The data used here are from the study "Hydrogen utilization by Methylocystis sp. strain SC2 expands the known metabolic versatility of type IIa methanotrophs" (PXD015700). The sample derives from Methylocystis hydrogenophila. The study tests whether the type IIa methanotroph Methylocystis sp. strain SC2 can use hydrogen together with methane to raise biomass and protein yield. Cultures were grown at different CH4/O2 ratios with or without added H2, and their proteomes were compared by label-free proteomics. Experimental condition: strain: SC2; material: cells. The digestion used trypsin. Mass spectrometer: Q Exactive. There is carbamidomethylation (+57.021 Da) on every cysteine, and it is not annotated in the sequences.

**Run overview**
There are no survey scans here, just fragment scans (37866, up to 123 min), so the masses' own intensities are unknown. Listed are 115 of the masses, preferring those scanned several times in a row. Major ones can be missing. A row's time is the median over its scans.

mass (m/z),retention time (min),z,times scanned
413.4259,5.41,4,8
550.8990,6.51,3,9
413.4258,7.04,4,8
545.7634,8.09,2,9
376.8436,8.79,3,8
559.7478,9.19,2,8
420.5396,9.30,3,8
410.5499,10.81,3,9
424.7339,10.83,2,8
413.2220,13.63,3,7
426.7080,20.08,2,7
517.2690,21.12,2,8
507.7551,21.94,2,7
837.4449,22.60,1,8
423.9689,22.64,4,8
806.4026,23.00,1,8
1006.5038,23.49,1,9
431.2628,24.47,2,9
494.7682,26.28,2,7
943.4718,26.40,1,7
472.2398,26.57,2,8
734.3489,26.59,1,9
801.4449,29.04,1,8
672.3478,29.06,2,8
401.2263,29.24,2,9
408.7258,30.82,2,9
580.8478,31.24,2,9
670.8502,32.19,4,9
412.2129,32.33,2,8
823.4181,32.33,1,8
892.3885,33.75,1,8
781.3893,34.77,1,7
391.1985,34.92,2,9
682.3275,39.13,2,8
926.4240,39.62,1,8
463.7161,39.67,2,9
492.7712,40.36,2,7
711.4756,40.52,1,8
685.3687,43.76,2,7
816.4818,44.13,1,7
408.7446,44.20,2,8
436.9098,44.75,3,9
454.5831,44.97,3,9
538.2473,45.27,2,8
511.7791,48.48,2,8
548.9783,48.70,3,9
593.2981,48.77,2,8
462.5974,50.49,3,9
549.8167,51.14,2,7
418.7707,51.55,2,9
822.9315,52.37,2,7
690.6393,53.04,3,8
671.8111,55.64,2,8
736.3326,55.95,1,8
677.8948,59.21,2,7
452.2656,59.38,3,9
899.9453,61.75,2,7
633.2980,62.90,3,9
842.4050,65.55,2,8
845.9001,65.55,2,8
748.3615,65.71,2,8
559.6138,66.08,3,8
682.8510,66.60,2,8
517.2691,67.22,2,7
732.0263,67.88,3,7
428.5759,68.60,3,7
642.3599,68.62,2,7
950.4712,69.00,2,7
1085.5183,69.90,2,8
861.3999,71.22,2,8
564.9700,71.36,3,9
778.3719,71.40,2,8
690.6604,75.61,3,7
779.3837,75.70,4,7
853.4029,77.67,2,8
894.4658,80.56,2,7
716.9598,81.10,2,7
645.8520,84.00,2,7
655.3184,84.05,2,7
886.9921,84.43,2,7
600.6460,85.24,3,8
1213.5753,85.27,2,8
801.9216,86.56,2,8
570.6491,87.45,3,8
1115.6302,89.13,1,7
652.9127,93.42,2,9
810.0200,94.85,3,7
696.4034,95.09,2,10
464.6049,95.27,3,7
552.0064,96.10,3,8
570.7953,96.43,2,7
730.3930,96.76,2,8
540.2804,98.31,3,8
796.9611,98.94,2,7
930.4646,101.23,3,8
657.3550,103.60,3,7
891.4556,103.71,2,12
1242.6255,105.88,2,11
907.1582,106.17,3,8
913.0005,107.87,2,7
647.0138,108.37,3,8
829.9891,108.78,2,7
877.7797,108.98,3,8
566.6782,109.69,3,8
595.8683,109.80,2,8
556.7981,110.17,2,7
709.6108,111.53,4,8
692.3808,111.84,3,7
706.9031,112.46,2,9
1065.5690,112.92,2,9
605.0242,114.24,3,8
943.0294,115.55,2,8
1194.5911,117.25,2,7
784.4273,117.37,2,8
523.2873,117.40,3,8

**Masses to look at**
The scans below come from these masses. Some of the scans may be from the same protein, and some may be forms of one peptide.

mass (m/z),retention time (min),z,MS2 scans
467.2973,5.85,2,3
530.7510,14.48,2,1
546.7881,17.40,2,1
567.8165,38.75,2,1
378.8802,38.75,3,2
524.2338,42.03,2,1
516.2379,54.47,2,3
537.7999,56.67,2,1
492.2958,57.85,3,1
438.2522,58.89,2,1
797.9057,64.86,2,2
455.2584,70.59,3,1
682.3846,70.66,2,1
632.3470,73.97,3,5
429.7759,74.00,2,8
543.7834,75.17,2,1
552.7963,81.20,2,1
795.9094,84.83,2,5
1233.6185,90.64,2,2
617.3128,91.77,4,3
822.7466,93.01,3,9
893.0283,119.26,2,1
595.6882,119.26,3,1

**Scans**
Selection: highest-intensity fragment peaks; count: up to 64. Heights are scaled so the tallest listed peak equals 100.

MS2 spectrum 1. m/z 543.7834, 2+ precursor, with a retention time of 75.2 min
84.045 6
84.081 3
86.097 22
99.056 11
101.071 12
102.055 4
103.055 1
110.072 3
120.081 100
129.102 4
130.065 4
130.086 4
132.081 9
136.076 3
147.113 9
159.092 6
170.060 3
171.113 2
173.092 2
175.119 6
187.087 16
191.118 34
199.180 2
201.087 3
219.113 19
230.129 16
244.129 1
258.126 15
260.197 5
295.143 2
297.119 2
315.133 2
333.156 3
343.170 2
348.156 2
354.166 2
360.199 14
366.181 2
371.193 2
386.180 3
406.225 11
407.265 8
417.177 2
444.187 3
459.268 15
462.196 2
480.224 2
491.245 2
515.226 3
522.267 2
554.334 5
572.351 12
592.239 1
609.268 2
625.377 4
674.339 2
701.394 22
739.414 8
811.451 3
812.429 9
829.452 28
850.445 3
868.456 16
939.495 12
Peak annotations: 120.08 -> Imm-F | 191.12 -> a2 | 86.10 -> Imm-L/I | 219.11 -> b2 | 868.46 -> y7 | 939.50 -> y8 | 147.11 -> y1 | 407.27 -> y3 | 739.41 -> y6 | 84.05 -> Imm-E-H2O | 260.20 -> y2 | 554.33 -> y4 | 102.06 -> Imm-E | 130.09 -> y1-NH3 | 129.10 -> y1-H2O | 625.38 -> y5 | 515.23 -> b5-H2O | 444.19 -> b4-H2O | 84.08 -> Imm-K-NH3 | 333.16 -> internal NAF | 850.45 -> y7-H2O | 201.09 -> internal AE | 173.09 -> internal AE-CO | 462.20 -> b4 | 315.13 -> internal AEN | 480.22 -> internal NAFF | 366.18 -> internal AFF | 348.16 -> b3 | 295.14 -> internal FF | 297.12 -> internal AEN-H2O
Candidate sequences:
1. FAENAFFIK - almost certain
Protein: Tryptophanase (F7D13_04860, A0ABX6EFD7, Methylocystis rosea)

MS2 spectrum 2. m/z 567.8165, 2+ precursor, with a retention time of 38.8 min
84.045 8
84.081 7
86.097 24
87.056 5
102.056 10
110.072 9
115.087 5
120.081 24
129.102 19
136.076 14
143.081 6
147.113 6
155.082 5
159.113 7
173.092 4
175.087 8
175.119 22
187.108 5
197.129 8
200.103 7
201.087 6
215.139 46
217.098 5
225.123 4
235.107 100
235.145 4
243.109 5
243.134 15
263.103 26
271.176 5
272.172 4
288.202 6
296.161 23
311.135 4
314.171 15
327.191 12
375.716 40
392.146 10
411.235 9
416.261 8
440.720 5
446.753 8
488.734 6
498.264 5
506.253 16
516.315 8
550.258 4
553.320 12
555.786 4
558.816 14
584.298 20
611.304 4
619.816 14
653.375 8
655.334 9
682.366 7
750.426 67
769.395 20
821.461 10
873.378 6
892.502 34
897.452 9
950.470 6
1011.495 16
Peak annotations: 750.43 -> y6 | 215.14 -> a2 | 375.72 -> y6++ | 892.50 -> y8 | 86.10 -> Imm-L/I | 296.16 -> b3-H2O | 175.12 -> y1 | 243.13 -> b2 | 314.17 -> b3 | 558.82 -> precursor-H2O++ | 327.19 -> y5++ | 102.06 -> a1 | 821.46 -> y7 | 411.24 -> y7++ | 110.07 -> Imm-H | 84.05 -> Imm-E-H2O | 516.32 -> y4 | 653.38 -> y5 | 446.75 -> y8++ | 143.08 -> internal AA | 115.09 -> internal AA-CO | 225.12 -> b2-H2O
Candidate sequences:
1. EIAAPHELVR - almost certain
Protein: Tryptophanase (F7D13_04860, A0ABX6EFD7, Methylocystis rosea)

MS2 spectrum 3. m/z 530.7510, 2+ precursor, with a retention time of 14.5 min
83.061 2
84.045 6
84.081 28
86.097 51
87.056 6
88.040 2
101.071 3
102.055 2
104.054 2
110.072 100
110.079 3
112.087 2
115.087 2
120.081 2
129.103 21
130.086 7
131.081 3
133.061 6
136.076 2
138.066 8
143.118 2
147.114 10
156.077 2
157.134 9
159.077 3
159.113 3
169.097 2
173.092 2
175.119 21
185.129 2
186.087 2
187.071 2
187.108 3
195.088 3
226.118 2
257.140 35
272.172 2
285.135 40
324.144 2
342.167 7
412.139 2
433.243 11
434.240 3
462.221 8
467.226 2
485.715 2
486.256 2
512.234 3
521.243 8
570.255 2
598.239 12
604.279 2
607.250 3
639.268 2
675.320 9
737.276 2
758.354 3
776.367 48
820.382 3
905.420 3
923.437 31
Peak annotations: 110.07 -> Imm-H | 776.37 -> y6 | 285.14 -> b2 | 257.14 -> a2 | 923.44 -> y7 | 175.12 -> y1 | 675.32 -> y5 | 462.22 -> y7++ | 84.05 -> Imm-E-H2O | 758.35 -> y6-H2O | 905.42 -> y7-H2O | 604.28 -> y4 | 112.09 -> Imm-R-NH3 | 467.23 -> y3 | 136.08 -> Imm-Y | 173.09 -> internal TA | 102.06 -> Imm-E | 120.08 -> Imm-F
Candidate sequences:
1. HFTAHYER - almost certain
Protein: Tryptophanase (F7D13_04860, A0ABX6EFD7, Methylocystis rosea)

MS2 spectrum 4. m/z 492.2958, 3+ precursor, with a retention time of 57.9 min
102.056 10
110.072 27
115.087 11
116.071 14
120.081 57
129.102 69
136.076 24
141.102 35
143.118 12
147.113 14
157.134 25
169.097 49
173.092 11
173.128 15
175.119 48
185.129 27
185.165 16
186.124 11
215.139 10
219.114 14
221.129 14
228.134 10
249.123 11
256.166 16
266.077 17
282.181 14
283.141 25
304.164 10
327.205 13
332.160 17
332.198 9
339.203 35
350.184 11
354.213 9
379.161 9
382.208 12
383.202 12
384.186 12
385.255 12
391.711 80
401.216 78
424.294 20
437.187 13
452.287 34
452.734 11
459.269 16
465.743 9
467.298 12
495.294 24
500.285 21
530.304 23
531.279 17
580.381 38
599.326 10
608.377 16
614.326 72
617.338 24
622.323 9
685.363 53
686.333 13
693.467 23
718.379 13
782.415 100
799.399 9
Peak annotations: 782.42 -> y7 | 391.71 -> y7++ | 401.22 -> y3 | 614.33 -> y5 | 685.36 -> y6 | 175.12 -> y1 | 580.38 -> b6 | 339.20 -> internal PALG | 452.29 -> internal PALGL | 283.14 -> internal PAN | 693.47 -> b7 | 500.29 -> y4 | 282.18 -> b6-NH3++ | 384.19 -> y3-NH3 | 383.20 -> y3-H2O | 382.21 -> internal PANV | 102.06 -> Imm-E | 304.16 -> y2
Candidate sequences:
1. IKPALGLPANVPER - more likely than not
2. IKPALGIPANVPER - less likely
The I/L forms fit the peaks equally well.
Protein: chorismate mutase (F7D13_15440, A0ABX6ELV2, Methylocystis rosea)

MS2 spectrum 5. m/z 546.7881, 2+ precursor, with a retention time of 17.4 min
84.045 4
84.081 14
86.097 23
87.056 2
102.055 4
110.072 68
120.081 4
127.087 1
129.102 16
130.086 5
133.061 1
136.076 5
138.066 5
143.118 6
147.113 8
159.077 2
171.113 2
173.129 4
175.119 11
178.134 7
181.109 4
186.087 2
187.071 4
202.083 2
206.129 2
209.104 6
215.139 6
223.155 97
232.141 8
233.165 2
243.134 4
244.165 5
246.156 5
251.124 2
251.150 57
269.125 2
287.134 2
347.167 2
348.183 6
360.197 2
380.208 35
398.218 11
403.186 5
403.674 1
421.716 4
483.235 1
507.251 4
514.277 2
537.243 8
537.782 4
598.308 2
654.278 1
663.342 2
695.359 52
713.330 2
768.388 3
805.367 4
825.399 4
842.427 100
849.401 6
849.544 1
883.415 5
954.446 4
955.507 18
Peak annotations: 842.43 -> y7 | 223.16 -> a2 | 110.07 -> Imm-H | 251.15 -> b2 | 695.36 -> y6 | 380.21 -> b3-H2O | 86.10 -> Imm-L/I | 955.51 -> y8 | 175.12 -> y1 | 398.22 -> b3 | 232.14 -> y2 | 348.18 -> y6++ | 825.40 -> y7-NH3 | 120.08 -> Imm-F | 421.72 -> y7++ | 84.05 -> Imm-Q-NH3 | 537.78 -> precursor-H2O++ | 598.31 -> y5 | 186.09 -> internal QG | 360.20 -> y3 | 483.24 -> internal FPTH
Candidate sequences:
1. HIFPTHQGR - almost certain
Protein: Tryptophanase (F7D13_04860, A0ABX6EFD7, Methylocystis rosea)

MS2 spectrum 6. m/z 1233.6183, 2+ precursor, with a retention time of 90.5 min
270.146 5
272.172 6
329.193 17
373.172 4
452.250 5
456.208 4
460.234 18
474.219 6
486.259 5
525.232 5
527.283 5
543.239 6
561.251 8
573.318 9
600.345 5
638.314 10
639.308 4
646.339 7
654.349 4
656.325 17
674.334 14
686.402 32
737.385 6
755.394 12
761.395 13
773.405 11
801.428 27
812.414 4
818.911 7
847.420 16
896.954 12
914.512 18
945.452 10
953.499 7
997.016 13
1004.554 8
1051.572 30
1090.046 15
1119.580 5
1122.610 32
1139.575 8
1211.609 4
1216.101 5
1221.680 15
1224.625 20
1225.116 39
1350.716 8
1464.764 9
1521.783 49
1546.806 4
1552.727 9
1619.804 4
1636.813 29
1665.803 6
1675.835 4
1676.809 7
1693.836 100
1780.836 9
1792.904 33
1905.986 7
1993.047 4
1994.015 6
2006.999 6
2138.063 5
Peak annotations: 1693.84 -> y16 | 1521.78 -> y14 | 1225.12 -> precursor-NH3++ | 1792.90 -> y17 | 1122.61 -> y10 | 686.40 -> y6 | 1051.57 -> y9 | 1636.81 -> y15 | 801.43 -> y7 | 1224.63 -> precursor-H2O++ | 914.51 -> y8 | 460.23 -> y4 | 656.33 -> b7-H2O | 329.19 -> y3 | 847.42 -> y16++ | 1090.05 -> y21++ | 1221.68 -> y11 | 674.33 -> b7 | 997.02 -> y19++ | 761.40 -> y14++ | 896.95 -> y17++ | 755.39 -> b8-H2O | 773.41 -> b8 | 945.45 -> b10 | 1780.84 -> b18 | 573.32 -> y5 | 1552.73 -> b16 | 1464.76 -> y13 | 1350.72 -> y12 | 1139.58 -> y22++ | 561.25 -> b6 | 818.91 -> y15++ | 953.50 -> y18++ | 646.34 -> a7 | 1905.99 -> y18 | 1676.81 -> y16-NH3 | 2007.00 -> b20 | 1665.80 -> b17 | 474.22 -> b5 | 543.24 -> b6-H2O | 272.17 -> y2 | 2138.06 -> b21 | 270.15 -> b3-H2O | 1675.84 -> y16-H2O | 456.21 -> b5-H2O | 373.17 -> internal SVGE | 812.41 -> b9-H2O
Candidate sequences:
1. TSVGESLVGDGNEVAHIDLIMGPR - almost certain
Protein: Formaldehyde-activating enzyme (fae, A0ABX6EJI5, Methylocystis rosea)

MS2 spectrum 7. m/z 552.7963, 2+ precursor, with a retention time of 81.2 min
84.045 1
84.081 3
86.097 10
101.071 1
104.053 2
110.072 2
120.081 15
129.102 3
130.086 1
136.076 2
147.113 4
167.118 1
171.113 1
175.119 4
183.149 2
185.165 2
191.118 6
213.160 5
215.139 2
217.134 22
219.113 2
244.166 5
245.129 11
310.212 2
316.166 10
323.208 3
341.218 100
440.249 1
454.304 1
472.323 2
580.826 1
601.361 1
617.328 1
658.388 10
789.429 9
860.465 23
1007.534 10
Peak annotations: none
Candidate sequences: not identified

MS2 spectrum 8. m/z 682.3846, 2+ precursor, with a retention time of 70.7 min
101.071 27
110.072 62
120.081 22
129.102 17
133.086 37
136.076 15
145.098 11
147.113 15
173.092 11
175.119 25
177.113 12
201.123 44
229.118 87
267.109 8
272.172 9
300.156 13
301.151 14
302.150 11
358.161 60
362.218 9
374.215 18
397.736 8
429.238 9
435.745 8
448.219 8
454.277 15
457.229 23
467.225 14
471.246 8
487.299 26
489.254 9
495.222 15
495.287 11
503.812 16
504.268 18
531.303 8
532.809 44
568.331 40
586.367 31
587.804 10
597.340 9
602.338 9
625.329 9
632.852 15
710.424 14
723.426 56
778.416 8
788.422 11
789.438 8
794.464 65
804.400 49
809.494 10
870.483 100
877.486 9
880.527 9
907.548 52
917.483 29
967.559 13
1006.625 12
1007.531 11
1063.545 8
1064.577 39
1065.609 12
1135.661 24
Peak annotations: 229.12 -> b2 | 794.46 -> y8 | 110.07 -> Imm-H | 358.16 -> b3 | 723.43 -> y7 | 907.55 -> y9 | 201.12 -> a2 | 568.33 -> y11++ | 586.37 -> y6 | 487.30 -> y5 | 175.12 -> y1 | 1135.66 -> y11 | 457.23 -> b4 | 374.22 -> y4 | 503.81 -> y10++ | 454.28 -> y9++ | 632.85 -> y12++ | 1006.63 -> y10 | 877.49 -> b8 | 362.22 -> y7++ | 429.24 -> a4 | 397.74 -> y8++ | 778.42 -> b7 | 471.25 -> internal EEVL
Candidate sequences:
1. VEEVLAHVLGAAR - almost certain
Protein: chorismate mutase (F7D13_15440, A0ABX6ELV2, Methylocystis rosea)
Probable second peptide in the scan: TAQFIGEQFAPR, 2+, precursor 682.85. Ions: 173.09 -> b2 | 272.17 -> y2 | 301.15 -> b3 | 448.22 -> b4 | 804.40 -> y7 | 917.48 -> y8

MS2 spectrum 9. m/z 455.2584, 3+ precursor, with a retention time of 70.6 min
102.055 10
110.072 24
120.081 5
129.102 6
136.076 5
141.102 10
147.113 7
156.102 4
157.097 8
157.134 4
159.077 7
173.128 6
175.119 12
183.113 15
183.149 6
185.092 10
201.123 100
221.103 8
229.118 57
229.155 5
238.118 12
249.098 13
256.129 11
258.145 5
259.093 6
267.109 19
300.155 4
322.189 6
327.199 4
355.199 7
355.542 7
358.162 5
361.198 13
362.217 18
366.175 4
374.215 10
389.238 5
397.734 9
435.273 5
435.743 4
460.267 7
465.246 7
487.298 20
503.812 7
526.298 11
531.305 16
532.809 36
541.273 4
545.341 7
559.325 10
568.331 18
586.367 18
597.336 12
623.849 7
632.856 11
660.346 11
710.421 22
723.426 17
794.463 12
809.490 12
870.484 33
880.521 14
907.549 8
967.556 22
Same neutral mass as scan 8, in a different charge state and at about the same time. Shared peaks include scan 8's y7, y7++, y8, y8++, y9, y10++, y11++ and y12++.
Peak annotations: 201.12 -> a2 | 229.12 -> b2 | 110.07 -> Imm-H | 487.30 -> y5 | 362.22 -> y7++ | 568.33 -> y11++ | 586.37 -> y6 | 723.43 -> y7 | 794.46 -> y8 | 175.12 -> y1 | 632.86 -> y12++ | 374.22 -> y4 | 102.06 -> Imm-E | 559.33 -> y11-H2O++ | 397.73 -> y8++ | 907.55 -> y9 | 503.81 -> y10++ | 623.85 -> y12-H2O++ | 259.09 -> internal EE | 322.19 -> internal LAH | 358.16 -> b3
Candidate sequences:
1. VEEVLAHVLGAAR - highly likely
Protein: chorismate mutase (F7D13_15440, A0ABX6ELV2, Methylocystis rosea)

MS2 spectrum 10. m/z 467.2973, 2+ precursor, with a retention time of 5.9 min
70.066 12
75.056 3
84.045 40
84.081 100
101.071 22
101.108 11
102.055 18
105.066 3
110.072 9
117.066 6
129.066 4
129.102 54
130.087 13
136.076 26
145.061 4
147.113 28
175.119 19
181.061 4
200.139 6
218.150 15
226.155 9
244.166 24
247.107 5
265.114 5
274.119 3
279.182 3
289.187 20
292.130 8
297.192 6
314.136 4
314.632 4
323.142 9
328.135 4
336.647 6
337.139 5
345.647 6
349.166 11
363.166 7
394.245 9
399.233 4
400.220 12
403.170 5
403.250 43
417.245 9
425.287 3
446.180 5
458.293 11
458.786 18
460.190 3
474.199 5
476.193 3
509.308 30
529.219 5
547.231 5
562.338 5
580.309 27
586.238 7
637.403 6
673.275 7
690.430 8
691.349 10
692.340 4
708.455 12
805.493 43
Peak annotations: 84.08 -> Imm-K-NH3 | 129.10 -> y1-H2O | 403.25 -> y8++ | 805.49 -> y8 | 509.31 -> y5 | 147.11 -> y1 | 244.17 -> y2 | 458.79 -> precursor-NH3++ | 130.09 -> y1-NH3 | 70.07 -> Imm-P | 458.29 -> precursor-H2O++ | 101.11 -> a1 | 394.25 -> b8++ | 226.16 -> b2 | 690.43 -> b7 | 297.19 -> b3 | 637.40 -> y6 | 562.34 -> internal PAKPPA | 279.18 -> b3-H2O | 425.29 -> b4
Candidate sequences:
1. KPAKPPAPK - almost certain
Protein: OmpA family protein (F7D13_10005, A0ABX6EHT9, Methylocystis rosea)

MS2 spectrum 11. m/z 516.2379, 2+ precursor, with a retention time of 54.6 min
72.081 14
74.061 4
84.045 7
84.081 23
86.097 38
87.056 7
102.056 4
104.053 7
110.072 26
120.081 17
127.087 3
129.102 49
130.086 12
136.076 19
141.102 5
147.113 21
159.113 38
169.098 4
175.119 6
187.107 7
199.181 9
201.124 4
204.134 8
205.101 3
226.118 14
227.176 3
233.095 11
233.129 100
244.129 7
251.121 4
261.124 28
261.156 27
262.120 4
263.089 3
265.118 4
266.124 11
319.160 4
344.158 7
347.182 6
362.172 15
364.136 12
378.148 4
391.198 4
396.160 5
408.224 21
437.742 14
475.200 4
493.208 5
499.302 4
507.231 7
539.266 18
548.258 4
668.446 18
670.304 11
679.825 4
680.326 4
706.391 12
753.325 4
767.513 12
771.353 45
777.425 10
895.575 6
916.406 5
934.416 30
Peak annotations: 233.13 -> a2 | 129.10 -> y1-H2O | 771.35 -> y6 | 934.42 -> y7 | 261.12 -> b2 | 261.16 -> y2 | 84.08 -> Imm-K-NH3 | 147.11 -> y1 | 408.22 -> y3 | 136.08 -> Imm-Y | 539.27 -> y4 | 120.08 -> Imm-F | 362.17 -> b3 | 130.09 -> y1-NH3 | 364.14 -> internal TMM | 670.30 -> y5 | 233.10 -> internal TM | 244.13 -> y2-NH3 | 507.23 -> precursor-H2O++ | 87.06 -> Imm-N | 104.05 -> Imm-M | 344.16 -> b3-H2O | 396.16 -> internal YTM | 493.21 -> b4 | 916.41 -> y7-H2O | 378.15 -> internal YTM-H2O | 265.12 -> internal YT | 391.20 -> y3-NH3 | 262.12 -> internal FN | 475.20 -> b4-H2O | 74.06 -> Imm-T | 263.09 -> internal MM | 205.10 -> internal TM-CO
Candidate sequences:
1. PYTMMFNK - almost certain
Protein: Formaldehyde-activating enzyme (fae, A0ABX6EJI5, Methylocystis rosea)

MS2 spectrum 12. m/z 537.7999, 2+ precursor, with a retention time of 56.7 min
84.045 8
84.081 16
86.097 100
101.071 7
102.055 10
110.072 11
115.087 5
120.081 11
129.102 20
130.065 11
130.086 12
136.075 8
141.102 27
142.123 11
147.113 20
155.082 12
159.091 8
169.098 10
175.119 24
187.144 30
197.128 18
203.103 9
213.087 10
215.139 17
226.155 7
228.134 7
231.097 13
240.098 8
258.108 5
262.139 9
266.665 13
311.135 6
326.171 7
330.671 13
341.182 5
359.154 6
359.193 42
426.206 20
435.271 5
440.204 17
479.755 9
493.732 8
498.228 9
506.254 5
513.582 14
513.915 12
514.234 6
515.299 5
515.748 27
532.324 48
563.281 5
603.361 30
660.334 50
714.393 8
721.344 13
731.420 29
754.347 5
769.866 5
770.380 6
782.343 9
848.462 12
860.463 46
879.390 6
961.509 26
Peak annotations: 86.10 -> Imm-L/I | 532.32 -> y4 | 860.46 -> y7 | 603.36 -> y5 | 187.14 -> a2 | 731.42 -> y6 | 141.10 -> internal AP-CO | 961.51 -> y8 | 175.12 -> y1 | 197.13 -> b2-H2O | 215.14 -> b2 | 266.67 -> y4++ | 231.10 -> internal TE | 120.08 -> Imm-F | 102.06 -> Imm-E | 213.09 -> internal TE-H2O | 169.10 -> internal AP | 203.10 -> internal TE-CO | 240.10 -> internal EQ-H2O | 714.39 -> y6-NH3 | 84.05 -> Imm-E-H2O | 101.07 -> Imm-Q | 326.17 -> b3-H2O | 359.15 -> internal TEQ | 435.27 -> y3 | 515.30 -> y4-NH3 | 258.11 -> internal EQ
Candidate sequences:
1. ITEQAPFLR - almost certain
Protein: Tryptophanase (F7D13_04860, A0ABX6EFD7, Methylocystis rosea)

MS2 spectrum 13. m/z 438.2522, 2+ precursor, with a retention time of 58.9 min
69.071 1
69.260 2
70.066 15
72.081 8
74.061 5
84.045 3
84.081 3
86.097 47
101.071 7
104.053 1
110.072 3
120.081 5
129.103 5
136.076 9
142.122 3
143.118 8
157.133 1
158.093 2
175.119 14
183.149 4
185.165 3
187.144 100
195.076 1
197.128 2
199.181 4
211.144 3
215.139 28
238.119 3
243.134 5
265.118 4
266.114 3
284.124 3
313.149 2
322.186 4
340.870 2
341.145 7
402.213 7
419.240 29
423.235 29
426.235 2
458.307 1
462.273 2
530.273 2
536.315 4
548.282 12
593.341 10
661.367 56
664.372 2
Peak annotations: 187.14 -> a2 | 661.37 -> y5 | 86.10 -> Imm-L/I | 419.24 -> y3 | 215.14 -> b2 | 70.07 -> Imm-P | 175.12 -> y1 | 548.28 -> y4 | 402.21 -> y3-NH3 | 74.06 -> a1 | 243.13 -> internal IE | 120.08 -> Imm-F | 322.19 -> y2 | 84.05 -> Imm-E-H2O | 530.27 -> y4-H2O | 197.13 -> b2-H2O | 158.09 -> y1-NH3
Candidate sequences:
1. TIIEPFR - almost certain
Protein: Tryptophanase (F7D13_04860, A0ABX6EFD7, Methylocystis rosea)

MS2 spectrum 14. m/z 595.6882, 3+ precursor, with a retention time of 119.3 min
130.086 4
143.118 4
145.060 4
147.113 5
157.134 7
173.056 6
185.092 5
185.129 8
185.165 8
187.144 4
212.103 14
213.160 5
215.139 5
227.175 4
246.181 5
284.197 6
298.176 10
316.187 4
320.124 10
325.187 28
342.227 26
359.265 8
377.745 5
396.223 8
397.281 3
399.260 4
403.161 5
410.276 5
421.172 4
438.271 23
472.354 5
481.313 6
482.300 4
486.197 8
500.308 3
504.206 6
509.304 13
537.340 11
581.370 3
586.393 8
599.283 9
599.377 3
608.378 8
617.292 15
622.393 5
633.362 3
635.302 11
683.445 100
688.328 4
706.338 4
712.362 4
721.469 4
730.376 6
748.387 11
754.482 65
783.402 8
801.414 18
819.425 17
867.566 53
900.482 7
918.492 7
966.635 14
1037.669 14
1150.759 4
Peak annotations: 683.45 -> y6 | 754.48 -> y7 | 867.57 -> y8 | 325.19 -> internal PNL | 342.23 -> y6++ | 438.27 -> internal PNLL | 801.41 -> b8-H2O | 819.43 -> b8 | 617.29 -> b6-H2O | 212.10 -> internal PN | 966.64 -> y9 | 1037.67 -> y10 | 537.34 -> internal PNLLV | 748.39 -> b7 | 635.30 -> b6 | 298.18 -> internal TTL-H2O | 320.12 -> b3 | 586.39 -> y5 | 185.17 -> internal VI-CO | 359.27 -> y3 | 185.13 -> internal LA | 396.22 -> internal IAPN | 157.13 -> internal LA-CO | 900.48 -> b9-H2O | 918.49 -> b9 | 730.38 -> b7-H2O | 173.06 -> b2 | 504.21 -> b5-H2O | 284.20 -> internal LAV | 147.11 -> y1 | 472.35 -> y4 | 213.16 -> internal VI | 246.18 -> y2 | 215.14 -> internal TL | 377.75 -> y7++ | 403.16 -> b4-H2O | 316.19 -> internal TTL | 130.09 -> y1-NH3 | 1150.76 -> y11 | 227.18 -> internal LL | 421.17 -> b4 | 145.06 -> a2 | 399.26 -> internal TLLA | 187.14 -> internal TL-CO | 397.28 -> internal LLAV
Candidate sequences:
1. DGFTTLLAVIAPNLLVK - almost certain
Protein: a variant or close relative of Formaldehyde-activating enzyme (fae, A0ABX6EJI5, Methylocystis rosea)

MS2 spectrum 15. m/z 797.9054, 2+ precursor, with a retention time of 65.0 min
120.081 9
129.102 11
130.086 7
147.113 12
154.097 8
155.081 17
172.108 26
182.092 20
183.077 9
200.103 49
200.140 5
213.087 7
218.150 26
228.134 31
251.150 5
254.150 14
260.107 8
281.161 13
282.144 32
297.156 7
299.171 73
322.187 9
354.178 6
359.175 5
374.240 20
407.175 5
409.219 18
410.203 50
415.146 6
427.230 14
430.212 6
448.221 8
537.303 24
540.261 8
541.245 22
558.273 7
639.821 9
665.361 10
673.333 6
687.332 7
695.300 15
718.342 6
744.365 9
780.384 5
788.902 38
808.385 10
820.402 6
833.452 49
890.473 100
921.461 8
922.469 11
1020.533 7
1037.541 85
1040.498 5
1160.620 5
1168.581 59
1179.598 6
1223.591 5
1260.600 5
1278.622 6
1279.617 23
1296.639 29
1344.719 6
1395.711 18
Peak annotations: 890.47 -> y9 | 1037.54 -> y10 | 299.17 -> b3 | 1168.58 -> y11 | 410.20 -> b4-NH3 | 200.10 -> b2 | 833.45 -> y8 | 788.90 -> precursor-H2O++ | 282.14 -> b3-NH3 | 228.13 -> internal VQ | 1296.64 -> y12 | 172.11 -> a2 | 218.15 -> y2 | 537.30 -> y5 | 1279.62 -> y12-NH3 | 541.25 -> b5-NH3 | 182.09 -> b2-H2O | 374.24 -> y4 | 1395.71 -> y13 | 409.22 -> b4-H2O | 155.08 -> internal GP | 427.23 -> b4 | 281.16 -> b3-H2O | 147.11 -> y1 | 129.10 -> y1-H2O | 665.36 -> y6 | 183.08 -> b2-NH3 | 120.08 -> Imm-F | 448.22 -> internal QYGV | 540.26 -> b5-H2O | 260.11 -> internal QM | 297.16 -> internal PAQ | 558.27 -> b5 | 130.09 -> y1-NH3 | 687.33 -> b6-H2O | 430.21 -> internal AVQM | 354.18 -> internal GPAQ | 359.18 -> internal VQM | 407.18 -> internal QMF | 200.14 -> y2-H2O | 1040.50 -> b10-H2O
Candidate sequences:
1. QAVQMFGPAQYGVAK - almost certain
Protein: Formaldehyde-activating enzyme (fae, A0ABX6EJI5, Methylocystis rosea)

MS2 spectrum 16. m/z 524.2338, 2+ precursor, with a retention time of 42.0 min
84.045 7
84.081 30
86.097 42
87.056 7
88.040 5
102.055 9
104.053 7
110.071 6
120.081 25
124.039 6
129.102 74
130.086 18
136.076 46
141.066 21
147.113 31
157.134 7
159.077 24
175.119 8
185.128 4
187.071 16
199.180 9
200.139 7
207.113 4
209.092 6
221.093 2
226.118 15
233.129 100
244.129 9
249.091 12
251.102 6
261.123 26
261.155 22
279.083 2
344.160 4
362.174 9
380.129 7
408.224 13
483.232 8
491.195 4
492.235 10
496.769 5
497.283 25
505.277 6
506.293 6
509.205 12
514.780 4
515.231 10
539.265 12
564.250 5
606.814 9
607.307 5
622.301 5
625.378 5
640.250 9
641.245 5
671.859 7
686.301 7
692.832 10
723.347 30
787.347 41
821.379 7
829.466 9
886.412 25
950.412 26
Relative to scan 11, the neutral mass is about 15.99 Da heavier. Recurring here: scan 11's b2, b3, y1, y2, y3 and y4. Moved by the same mass: that scan's b4 to 509.21, y5 to 686.30, y6 to 787.35, y7 to 950.41.
Peak annotations: 233.13 -> a2 | 129.10 -> y1-H2O | 136.08 -> Imm-Y | 787.35 -> y6 | 147.11 -> y1 | 723.35 -> y6-CH4SO | 84.08 -> Imm-K-NH3 | 950.41 -> y7 | 261.12 -> b2 | 120.08 -> Imm-F | 886.41 -> y7-CH4SO | 261.16 -> y2 | 130.09 -> y1-NH3 | 408.22 -> y3 | 539.27 -> y4 | 249.09 -> internal TM[Oxidation] | 509.21 -> b4 | 515.23 -> precursor-H2O++ | 492.24 -> precursor-CH4SO++ | 362.17 -> b3 | 640.25 -> b5 | 244.13 -> y2-NH3 | 686.30 -> y5 | 104.05 -> Imm-M | 87.06 -> Imm-N | 380.13 -> internal TM[Oxidation]M | 622.30 -> y5-CH4SO | 491.20 -> b4-H2O | 344.16 -> b3-H2O | 279.08 -> internal M[Oxidation]M
Candidate sequences:
1. PYTM[Oxidation]MFNK - almost certain
Protein: Formaldehyde-activating enzyme (fae, A0ABX6EJI5, Methylocystis rosea)

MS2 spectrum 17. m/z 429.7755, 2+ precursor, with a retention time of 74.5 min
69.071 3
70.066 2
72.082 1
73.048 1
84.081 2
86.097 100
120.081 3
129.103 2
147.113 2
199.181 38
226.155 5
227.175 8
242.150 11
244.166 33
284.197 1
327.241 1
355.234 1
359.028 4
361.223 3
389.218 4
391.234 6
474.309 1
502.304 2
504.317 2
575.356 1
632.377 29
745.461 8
Peak annotations: 86.10 -> Imm-L/I | 199.18 -> a2 | 244.17 -> y2 | 632.38 -> y6 | 242.15 -> internal LGA | 227.18 -> b2 | 745.46 -> y7 | 391.23 -> y3 | 226.16 -> y2-H2O | 389.22 -> internal GALF | 120.08 -> Imm-F | 70.07 -> Imm-P | 147.11 -> y1 | 504.32 -> y4 | 129.10 -> y1-H2O | 84.08 -> Imm-K-NH3 | 355.23 -> b4 | 284.20 -> b3 | 575.36 -> y5 | 327.24 -> a4
Candidate sequences:
1. ILGALFPK - almost certain
Protein: Formaldehyde-activating enzyme (fae, A0ABX6EJI5, Methylocystis rosea)

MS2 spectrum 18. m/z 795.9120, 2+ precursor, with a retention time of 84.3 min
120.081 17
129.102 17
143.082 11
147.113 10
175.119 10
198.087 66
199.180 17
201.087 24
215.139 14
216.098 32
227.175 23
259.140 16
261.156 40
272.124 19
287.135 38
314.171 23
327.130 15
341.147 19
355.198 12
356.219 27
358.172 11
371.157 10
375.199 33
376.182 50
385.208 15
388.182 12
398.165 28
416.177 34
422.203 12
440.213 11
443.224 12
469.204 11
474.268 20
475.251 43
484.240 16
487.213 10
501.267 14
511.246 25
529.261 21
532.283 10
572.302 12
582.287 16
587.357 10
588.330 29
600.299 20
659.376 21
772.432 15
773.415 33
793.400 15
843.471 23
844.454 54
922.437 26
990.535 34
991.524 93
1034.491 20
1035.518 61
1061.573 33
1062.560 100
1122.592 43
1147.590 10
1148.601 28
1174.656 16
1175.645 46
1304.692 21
Peak annotations: 198.09 -> b3-H2O | 261.16 -> y2 | 287.14 -> b4 | 990.54 -> y9 | 416.18 -> b5 | 375.20 -> y3 | 1061.57 -> y10 | 216.10 -> b3 | 398.17 -> b5-H2O | 511.25 -> b6-H2O | 314.17 -> internal AEL | 843.47 -> y8 | 529.26 -> b6 | 600.30 -> b7 | 474.27 -> y4 | 272.12 -> internal AAE | 129.10 -> y1-H2O | 120.08 -> Imm-F | 259.14 -> a4 | 582.29 -> b7-H2O | 1174.66 -> y11 | 385.21 -> internal AAEL | 772.43 -> y7 | 501.27 -> a6 | 572.30 -> a7 | 388.18 -> a5 | 358.17 -> y3-NH3 | 147.11 -> y1 | 587.36 -> y5
Candidate sequences:
1. GSAAELAFANALVNNK selected as M+1 - highly likely
Protein: 5,6,7,8-tetrahydromethanopterin hydro-lyase (fae, A0A3G8M6D2, Methylocystis rosea)

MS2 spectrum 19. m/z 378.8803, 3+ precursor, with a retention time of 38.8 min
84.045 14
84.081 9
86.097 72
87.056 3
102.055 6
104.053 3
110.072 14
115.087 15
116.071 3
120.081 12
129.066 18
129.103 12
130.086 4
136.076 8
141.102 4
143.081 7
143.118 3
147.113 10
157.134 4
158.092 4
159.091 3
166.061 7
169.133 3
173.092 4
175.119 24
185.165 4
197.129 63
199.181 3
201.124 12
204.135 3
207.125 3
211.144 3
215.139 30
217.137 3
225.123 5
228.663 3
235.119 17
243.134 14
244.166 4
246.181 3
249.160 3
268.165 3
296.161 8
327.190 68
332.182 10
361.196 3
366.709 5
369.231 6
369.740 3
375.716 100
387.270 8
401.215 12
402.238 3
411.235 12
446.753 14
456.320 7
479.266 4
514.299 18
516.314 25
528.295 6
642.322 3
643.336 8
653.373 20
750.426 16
The same neutral mass as scan 2, at another charge and at about the same time. The peaks in common include that scan's y1, y4, y5, y5++, y6, y6++, y7++ and y8++.
Peak annotations: 375.72 -> y6++ | 86.10 -> Imm-L/I | 327.19 -> y5++ | 215.14 -> a2 | 516.31 -> y4 | 175.12 -> y1 | 653.37 -> y5 | 235.12 -> internal PH | 750.43 -> y6 | 115.09 -> internal AA-CO | 446.75 -> y8++ | 84.05 -> Imm-E-H2O | 110.07 -> Imm-H | 243.13 -> b2 | 411.24 -> y7++ | 296.16 -> b3-H2O | 387.27 -> y3 | 143.08 -> internal AA | 102.06 -> a1 | 225.12 -> b2-H2O | 366.71 -> y6-H2O++ | 158.09 -> y1-NH3 | 207.13 -> internal PH-CO
Candidate sequences:
1. EIAAPHELVR - almost certain
Protein: Tryptophanase (F7D13_04860, A0ABX6EFD7, Methylocystis rosea)

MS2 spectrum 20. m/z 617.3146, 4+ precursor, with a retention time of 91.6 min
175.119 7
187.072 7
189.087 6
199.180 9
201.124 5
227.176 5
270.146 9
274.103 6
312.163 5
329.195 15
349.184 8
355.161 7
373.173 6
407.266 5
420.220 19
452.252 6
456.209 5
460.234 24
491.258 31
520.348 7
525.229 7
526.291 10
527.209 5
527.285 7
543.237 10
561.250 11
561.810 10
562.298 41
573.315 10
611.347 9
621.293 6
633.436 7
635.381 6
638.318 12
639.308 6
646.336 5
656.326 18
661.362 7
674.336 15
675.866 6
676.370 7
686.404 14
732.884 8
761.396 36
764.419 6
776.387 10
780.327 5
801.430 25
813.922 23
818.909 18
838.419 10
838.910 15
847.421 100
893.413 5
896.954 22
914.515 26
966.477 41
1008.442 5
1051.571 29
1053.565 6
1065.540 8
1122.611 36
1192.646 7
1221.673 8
The same neutral mass as scan 6, at another charge. The peaks in common include that scan's y8, y9, y10, y11, y14++, y15++, y16++ and y17++.
Peak annotations: 847.42 -> y16++ | 1122.61 -> y10 | 761.40 -> y14++ | 1051.57 -> y9 | 914.52 -> y8 | 801.43 -> y7 | 460.23 -> y4 | 896.95 -> y17++ | 656.33 -> b7-H2O | 818.91 -> y15++ | 838.91 -> y16-NH3++ | 329.20 -> y3 | 674.34 -> b7 | 686.40 -> y6 | 561.25 -> b6 | 526.29 -> y9++ | 838.42 -> y16-H2O++ | 543.24 -> b6-H2O | 561.81 -> y10++ | 573.32 -> y5 | 270.15 -> b3-H2O | 199.18 -> internal LI-CO | 611.35 -> y11++ | 732.88 -> y13++ | 1221.67 -> y11 | 187.07 -> internal GE | 175.12 -> y1 | 676.37 -> y12++ iso1 | 373.17 -> internal SVGE | 675.87 -> y12++ | 189.09 -> b2 | 274.10 -> internal GES | 312.16 -> y3-NH3 | 227.18 -> internal LI | 201.12 -> internal SL | 456.21 -> b5-H2O
Candidate sequences:
1. TSVGESLVGDGNEVAHIDLIMGPR - almost certain
Protein: Formaldehyde-activating enzyme (fae, A0ABX6EJI5, Methylocystis rosea)

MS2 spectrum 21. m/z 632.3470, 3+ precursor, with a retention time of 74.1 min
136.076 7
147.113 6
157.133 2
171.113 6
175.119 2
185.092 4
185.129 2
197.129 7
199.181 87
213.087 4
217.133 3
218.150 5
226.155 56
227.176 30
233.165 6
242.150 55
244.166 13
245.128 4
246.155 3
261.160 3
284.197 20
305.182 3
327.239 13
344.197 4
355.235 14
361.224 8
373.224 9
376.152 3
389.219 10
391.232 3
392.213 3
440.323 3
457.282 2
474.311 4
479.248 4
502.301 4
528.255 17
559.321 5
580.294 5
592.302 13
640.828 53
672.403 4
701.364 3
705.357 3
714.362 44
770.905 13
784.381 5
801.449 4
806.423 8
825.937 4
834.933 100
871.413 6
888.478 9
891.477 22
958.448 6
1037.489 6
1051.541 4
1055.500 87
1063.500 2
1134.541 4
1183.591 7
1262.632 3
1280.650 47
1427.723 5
Relative to scan 17, the neutral mass is about 1036.48 Da heavier. Shared peaks include that scan's b2, b3, b4 and y1. Moved by the same mass: scan 17's y2 to 1280.65 (y13 here), y3 to 1427.72 (y14 here).
Peak annotations: 834.93 -> y17++ | 1055.50 -> y11 | 199.18 -> a2 | 226.16 -> internal PK | 242.15 -> internal LGA | 640.83 -> y13++ | 1280.65 -> y13 | 714.36 -> y14++ | 227.18 -> b2 | 891.48 -> y18++ | 284.20 -> b3 | 528.26 -> y11++ | 355.24 -> b4 | 592.30 -> y12++ | 770.91 -> y15++ | 327.24 -> a4 | 389.22 -> internal GALF | 373.22 -> internal FPK | 806.42 -> y16++ | 1183.59 -> y12 | 871.41 -> y9 | 233.17 -> internal LF-CO | 147.11 -> y1 | 171.11 -> internal LG | 1037.49 -> y11-H2O | 958.45 -> y10 | 784.38 -> y8 | 580.29 -> y6 | 1427.72 -> y14 | 185.09 -> internal PS | 479.25 -> y5 | 245.13 -> internal FP | 261.16 -> internal LF | 305.18 -> y3 | 392.21 -> y4 | 217.13 -> internal FP-CO | 1262.63 -> y13-H2O | 705.36 -> y14-H2O++ | 157.13 -> internal AL-CO | 185.13 -> internal AL
Candidate sequences:
1. ILGALFPKPSSGFTSSTGK - almost certain
Protein: Formaldehyde-activating enzyme (fae, A0ABX6EJI5, Methylocystis rosea)

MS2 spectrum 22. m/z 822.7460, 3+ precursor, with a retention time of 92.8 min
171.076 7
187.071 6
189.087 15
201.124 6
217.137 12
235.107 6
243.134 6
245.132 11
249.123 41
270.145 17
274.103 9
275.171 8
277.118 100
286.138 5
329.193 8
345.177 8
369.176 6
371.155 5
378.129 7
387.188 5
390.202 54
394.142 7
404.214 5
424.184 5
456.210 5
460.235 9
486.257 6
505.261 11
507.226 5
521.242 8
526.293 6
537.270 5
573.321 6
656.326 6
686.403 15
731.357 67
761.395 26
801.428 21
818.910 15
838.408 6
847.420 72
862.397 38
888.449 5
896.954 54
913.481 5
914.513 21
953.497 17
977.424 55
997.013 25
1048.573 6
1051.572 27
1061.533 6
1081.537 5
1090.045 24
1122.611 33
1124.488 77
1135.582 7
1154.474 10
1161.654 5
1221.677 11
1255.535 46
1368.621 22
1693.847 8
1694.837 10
The same neutral mass as scan 6, at another charge, but 2 min later. The peaks in common include that scan's y14++, y15++, y16, y16++, y17++, y18++, y19++ and y21++.
Peak annotations: 847.42 -> y16++ | 896.95 -> y17++ | 1122.61 -> y10 | 1051.57 -> y9 | 761.40 -> y14++ | 997.01 -> y19++ | 1090.05 -> y21++ | 914.51 -> y8 | 801.43 -> y7 | 953.50 -> y18++ | 270.15 -> b3-H2O | 818.91 -> y15++ | 686.40 -> y6 | 189.09 -> b2 | 217.14 -> internal IM-CO | 1221.68 -> y11 | 245.13 -> internal IM | 1694.84 -> y16 iso1 | 460.24 -> y4 | 274.10 -> internal GES | 329.19 -> y3 | 345.18 -> b4 | 1693.85 -> y16 | 171.08 -> b2-H2O | 838.41 -> y16-H2O++ | 656.33 -> b7-H2O | 201.12 -> internal SL | 187.07 -> internal GE | 526.29 -> y9++ | 573.32 -> y5 | 1061.53 -> y20++ | 286.14 -> internal VGE | 456.21 -> b5-H2O | 1081.54 -> y21-NH3++ | 387.19 -> internal GESL | 888.45 -> y17-NH3++
Candidate sequences:
1. TSVGESLVGDGNEVAHIDLIMGPR - almost certain
Protein: Formaldehyde-activating enzyme (fae, A0ABX6EJI5, Methylocystis rosea)

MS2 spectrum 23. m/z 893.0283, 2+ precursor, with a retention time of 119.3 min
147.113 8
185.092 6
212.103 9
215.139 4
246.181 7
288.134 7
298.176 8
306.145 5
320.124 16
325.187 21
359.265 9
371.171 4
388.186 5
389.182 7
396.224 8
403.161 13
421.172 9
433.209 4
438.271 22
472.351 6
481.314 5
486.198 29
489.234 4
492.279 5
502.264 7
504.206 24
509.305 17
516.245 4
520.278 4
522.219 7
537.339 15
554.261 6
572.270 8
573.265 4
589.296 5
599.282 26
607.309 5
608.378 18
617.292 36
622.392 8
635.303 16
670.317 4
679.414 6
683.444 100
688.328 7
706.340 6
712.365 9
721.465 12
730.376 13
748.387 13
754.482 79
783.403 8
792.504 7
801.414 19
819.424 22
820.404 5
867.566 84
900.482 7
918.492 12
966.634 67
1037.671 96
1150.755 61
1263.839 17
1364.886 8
The same neutral mass as scan 14, at another charge and at about the same time. The peaks in common include scan 14's y3, y4, y6, y7, y8, y9, y10 and y11.
Peak annotations: 683.44 -> y6 | 1037.67 -> y10 | 867.57 -> y8 | 754.48 -> y7 | 966.63 -> y9 | 1150.76 -> y11 | 617.29 -> b6-H2O | 504.21 -> b5-H2O | 819.42 -> b8 | 438.27 -> internal PNLL | 325.19 -> internal PNL | 801.41 -> b8-H2O | 1263.84 -> y12 | 635.30 -> b6 | 320.12 -> b3 | 537.34 -> internal PNLLV | 730.38 -> b7-H2O | 403.16 -> b4-H2O | 748.39 -> b7 | 918.49 -> b9 | 359.27 -> y3 | 212.10 -> internal PN | 421.17 -> b4 | 1364.89 -> y13 | 147.11 -> y1 | 396.22 -> internal IAPN | 522.22 -> b5 | 246.18 -> y2 | 900.48 -> b9-H2O | 288.13 -> internal GFT-H2O | 472.35 -> y4 | 306.15 -> internal GFT | 607.31 -> a6 | 215.14 -> internal TL
Candidate sequences:
1. DGFTTLLAVIAPNLLVK - almost certain
Protein: a variant or close relative of Formaldehyde-activating enzyme (fae, A0ABX6EJI5, Methylocystis rosea)

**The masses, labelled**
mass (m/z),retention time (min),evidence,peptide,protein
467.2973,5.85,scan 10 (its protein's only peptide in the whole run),KPAKPPAPK,OmpA family protein (A0ABX6EHT9) (rests on one peptide)
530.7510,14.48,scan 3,HFTAHYER,Tryptophanase (A0ABX6EFD7)
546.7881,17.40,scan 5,HIFPTHQGR,Tryptophanase (A0ABX6EFD7)
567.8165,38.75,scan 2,EIAAPHELVR,Tryptophanase (A0ABX6EFD7)
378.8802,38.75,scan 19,EIAAPHELVR,Tryptophanase (A0ABX6EFD7)
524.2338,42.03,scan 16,PYTM[Oxidation]MFNK,fae
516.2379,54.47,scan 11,PYTMMFNK,fae
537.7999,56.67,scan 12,ITEQAPFLR,Tryptophanase (A0ABX6EFD7)
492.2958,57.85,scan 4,IKPALGLPANVPER (I or L uncertain),chorismate mutase (A0ABX6ELV2)
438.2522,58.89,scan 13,TIIEPFR,Tryptophanase (A0ABX6EFD7)
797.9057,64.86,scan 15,QAVQMFGPAQYGVAK,fae
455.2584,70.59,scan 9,VEEVLAHVLGAAR,chorismate mutase (A0ABX6ELV2)
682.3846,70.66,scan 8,VEEVLAHVLGAAR,chorismate mutase (A0ABX6ELV2)
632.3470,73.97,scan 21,ILGALFPKPSSGFTSSTGK,fae
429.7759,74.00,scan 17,ILGALFPK,fae
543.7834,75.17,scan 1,FAENAFFIK,Tryptophanase (A0ABX6EFD7)
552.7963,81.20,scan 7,no label,-
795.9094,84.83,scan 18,GSAAELAFANALVNNK selected as M+1,fae
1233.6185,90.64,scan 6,TSVGESLVGDGNEVAHIDLIMGPR,fae
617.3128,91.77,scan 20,TSVGESLVGDGNEVAHIDLIMGPR,fae
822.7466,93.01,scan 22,TSVGESLVGDGNEVAHIDLIMGPR,fae
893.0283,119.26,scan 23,DGFTTLLAVIAPNLLVK,a variant or close relative of fae
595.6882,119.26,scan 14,DGFTTLLAVIAPNLLVK,a variant or close relative of fae

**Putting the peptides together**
- Scans 1, 2, 3, 5, 12, 13 and 19: 6 peptides of Tryptophanase (F7D13_04860, A0ABX6EFD7, Methylocystis rosea). These scans cover residues 3-9, 92-100, 218-226, 396-405 and 440-456 of its 458 residues.
- Scans 4, 8 and 9: 2 peptides of chorismate mutase (F7D13_15440, A0ABX6ELV2, Methylocystis rosea). These scans cover residues 53-79 of its 126 residues.
- Scans 6, 11, 14, 15, 16, 17, 20, 21, 22 and 23: 6 peptides of Formaldehyde-activating enzyme (fae, A0ABX6EJI5, Methylocystis rosea) or of its close relatives.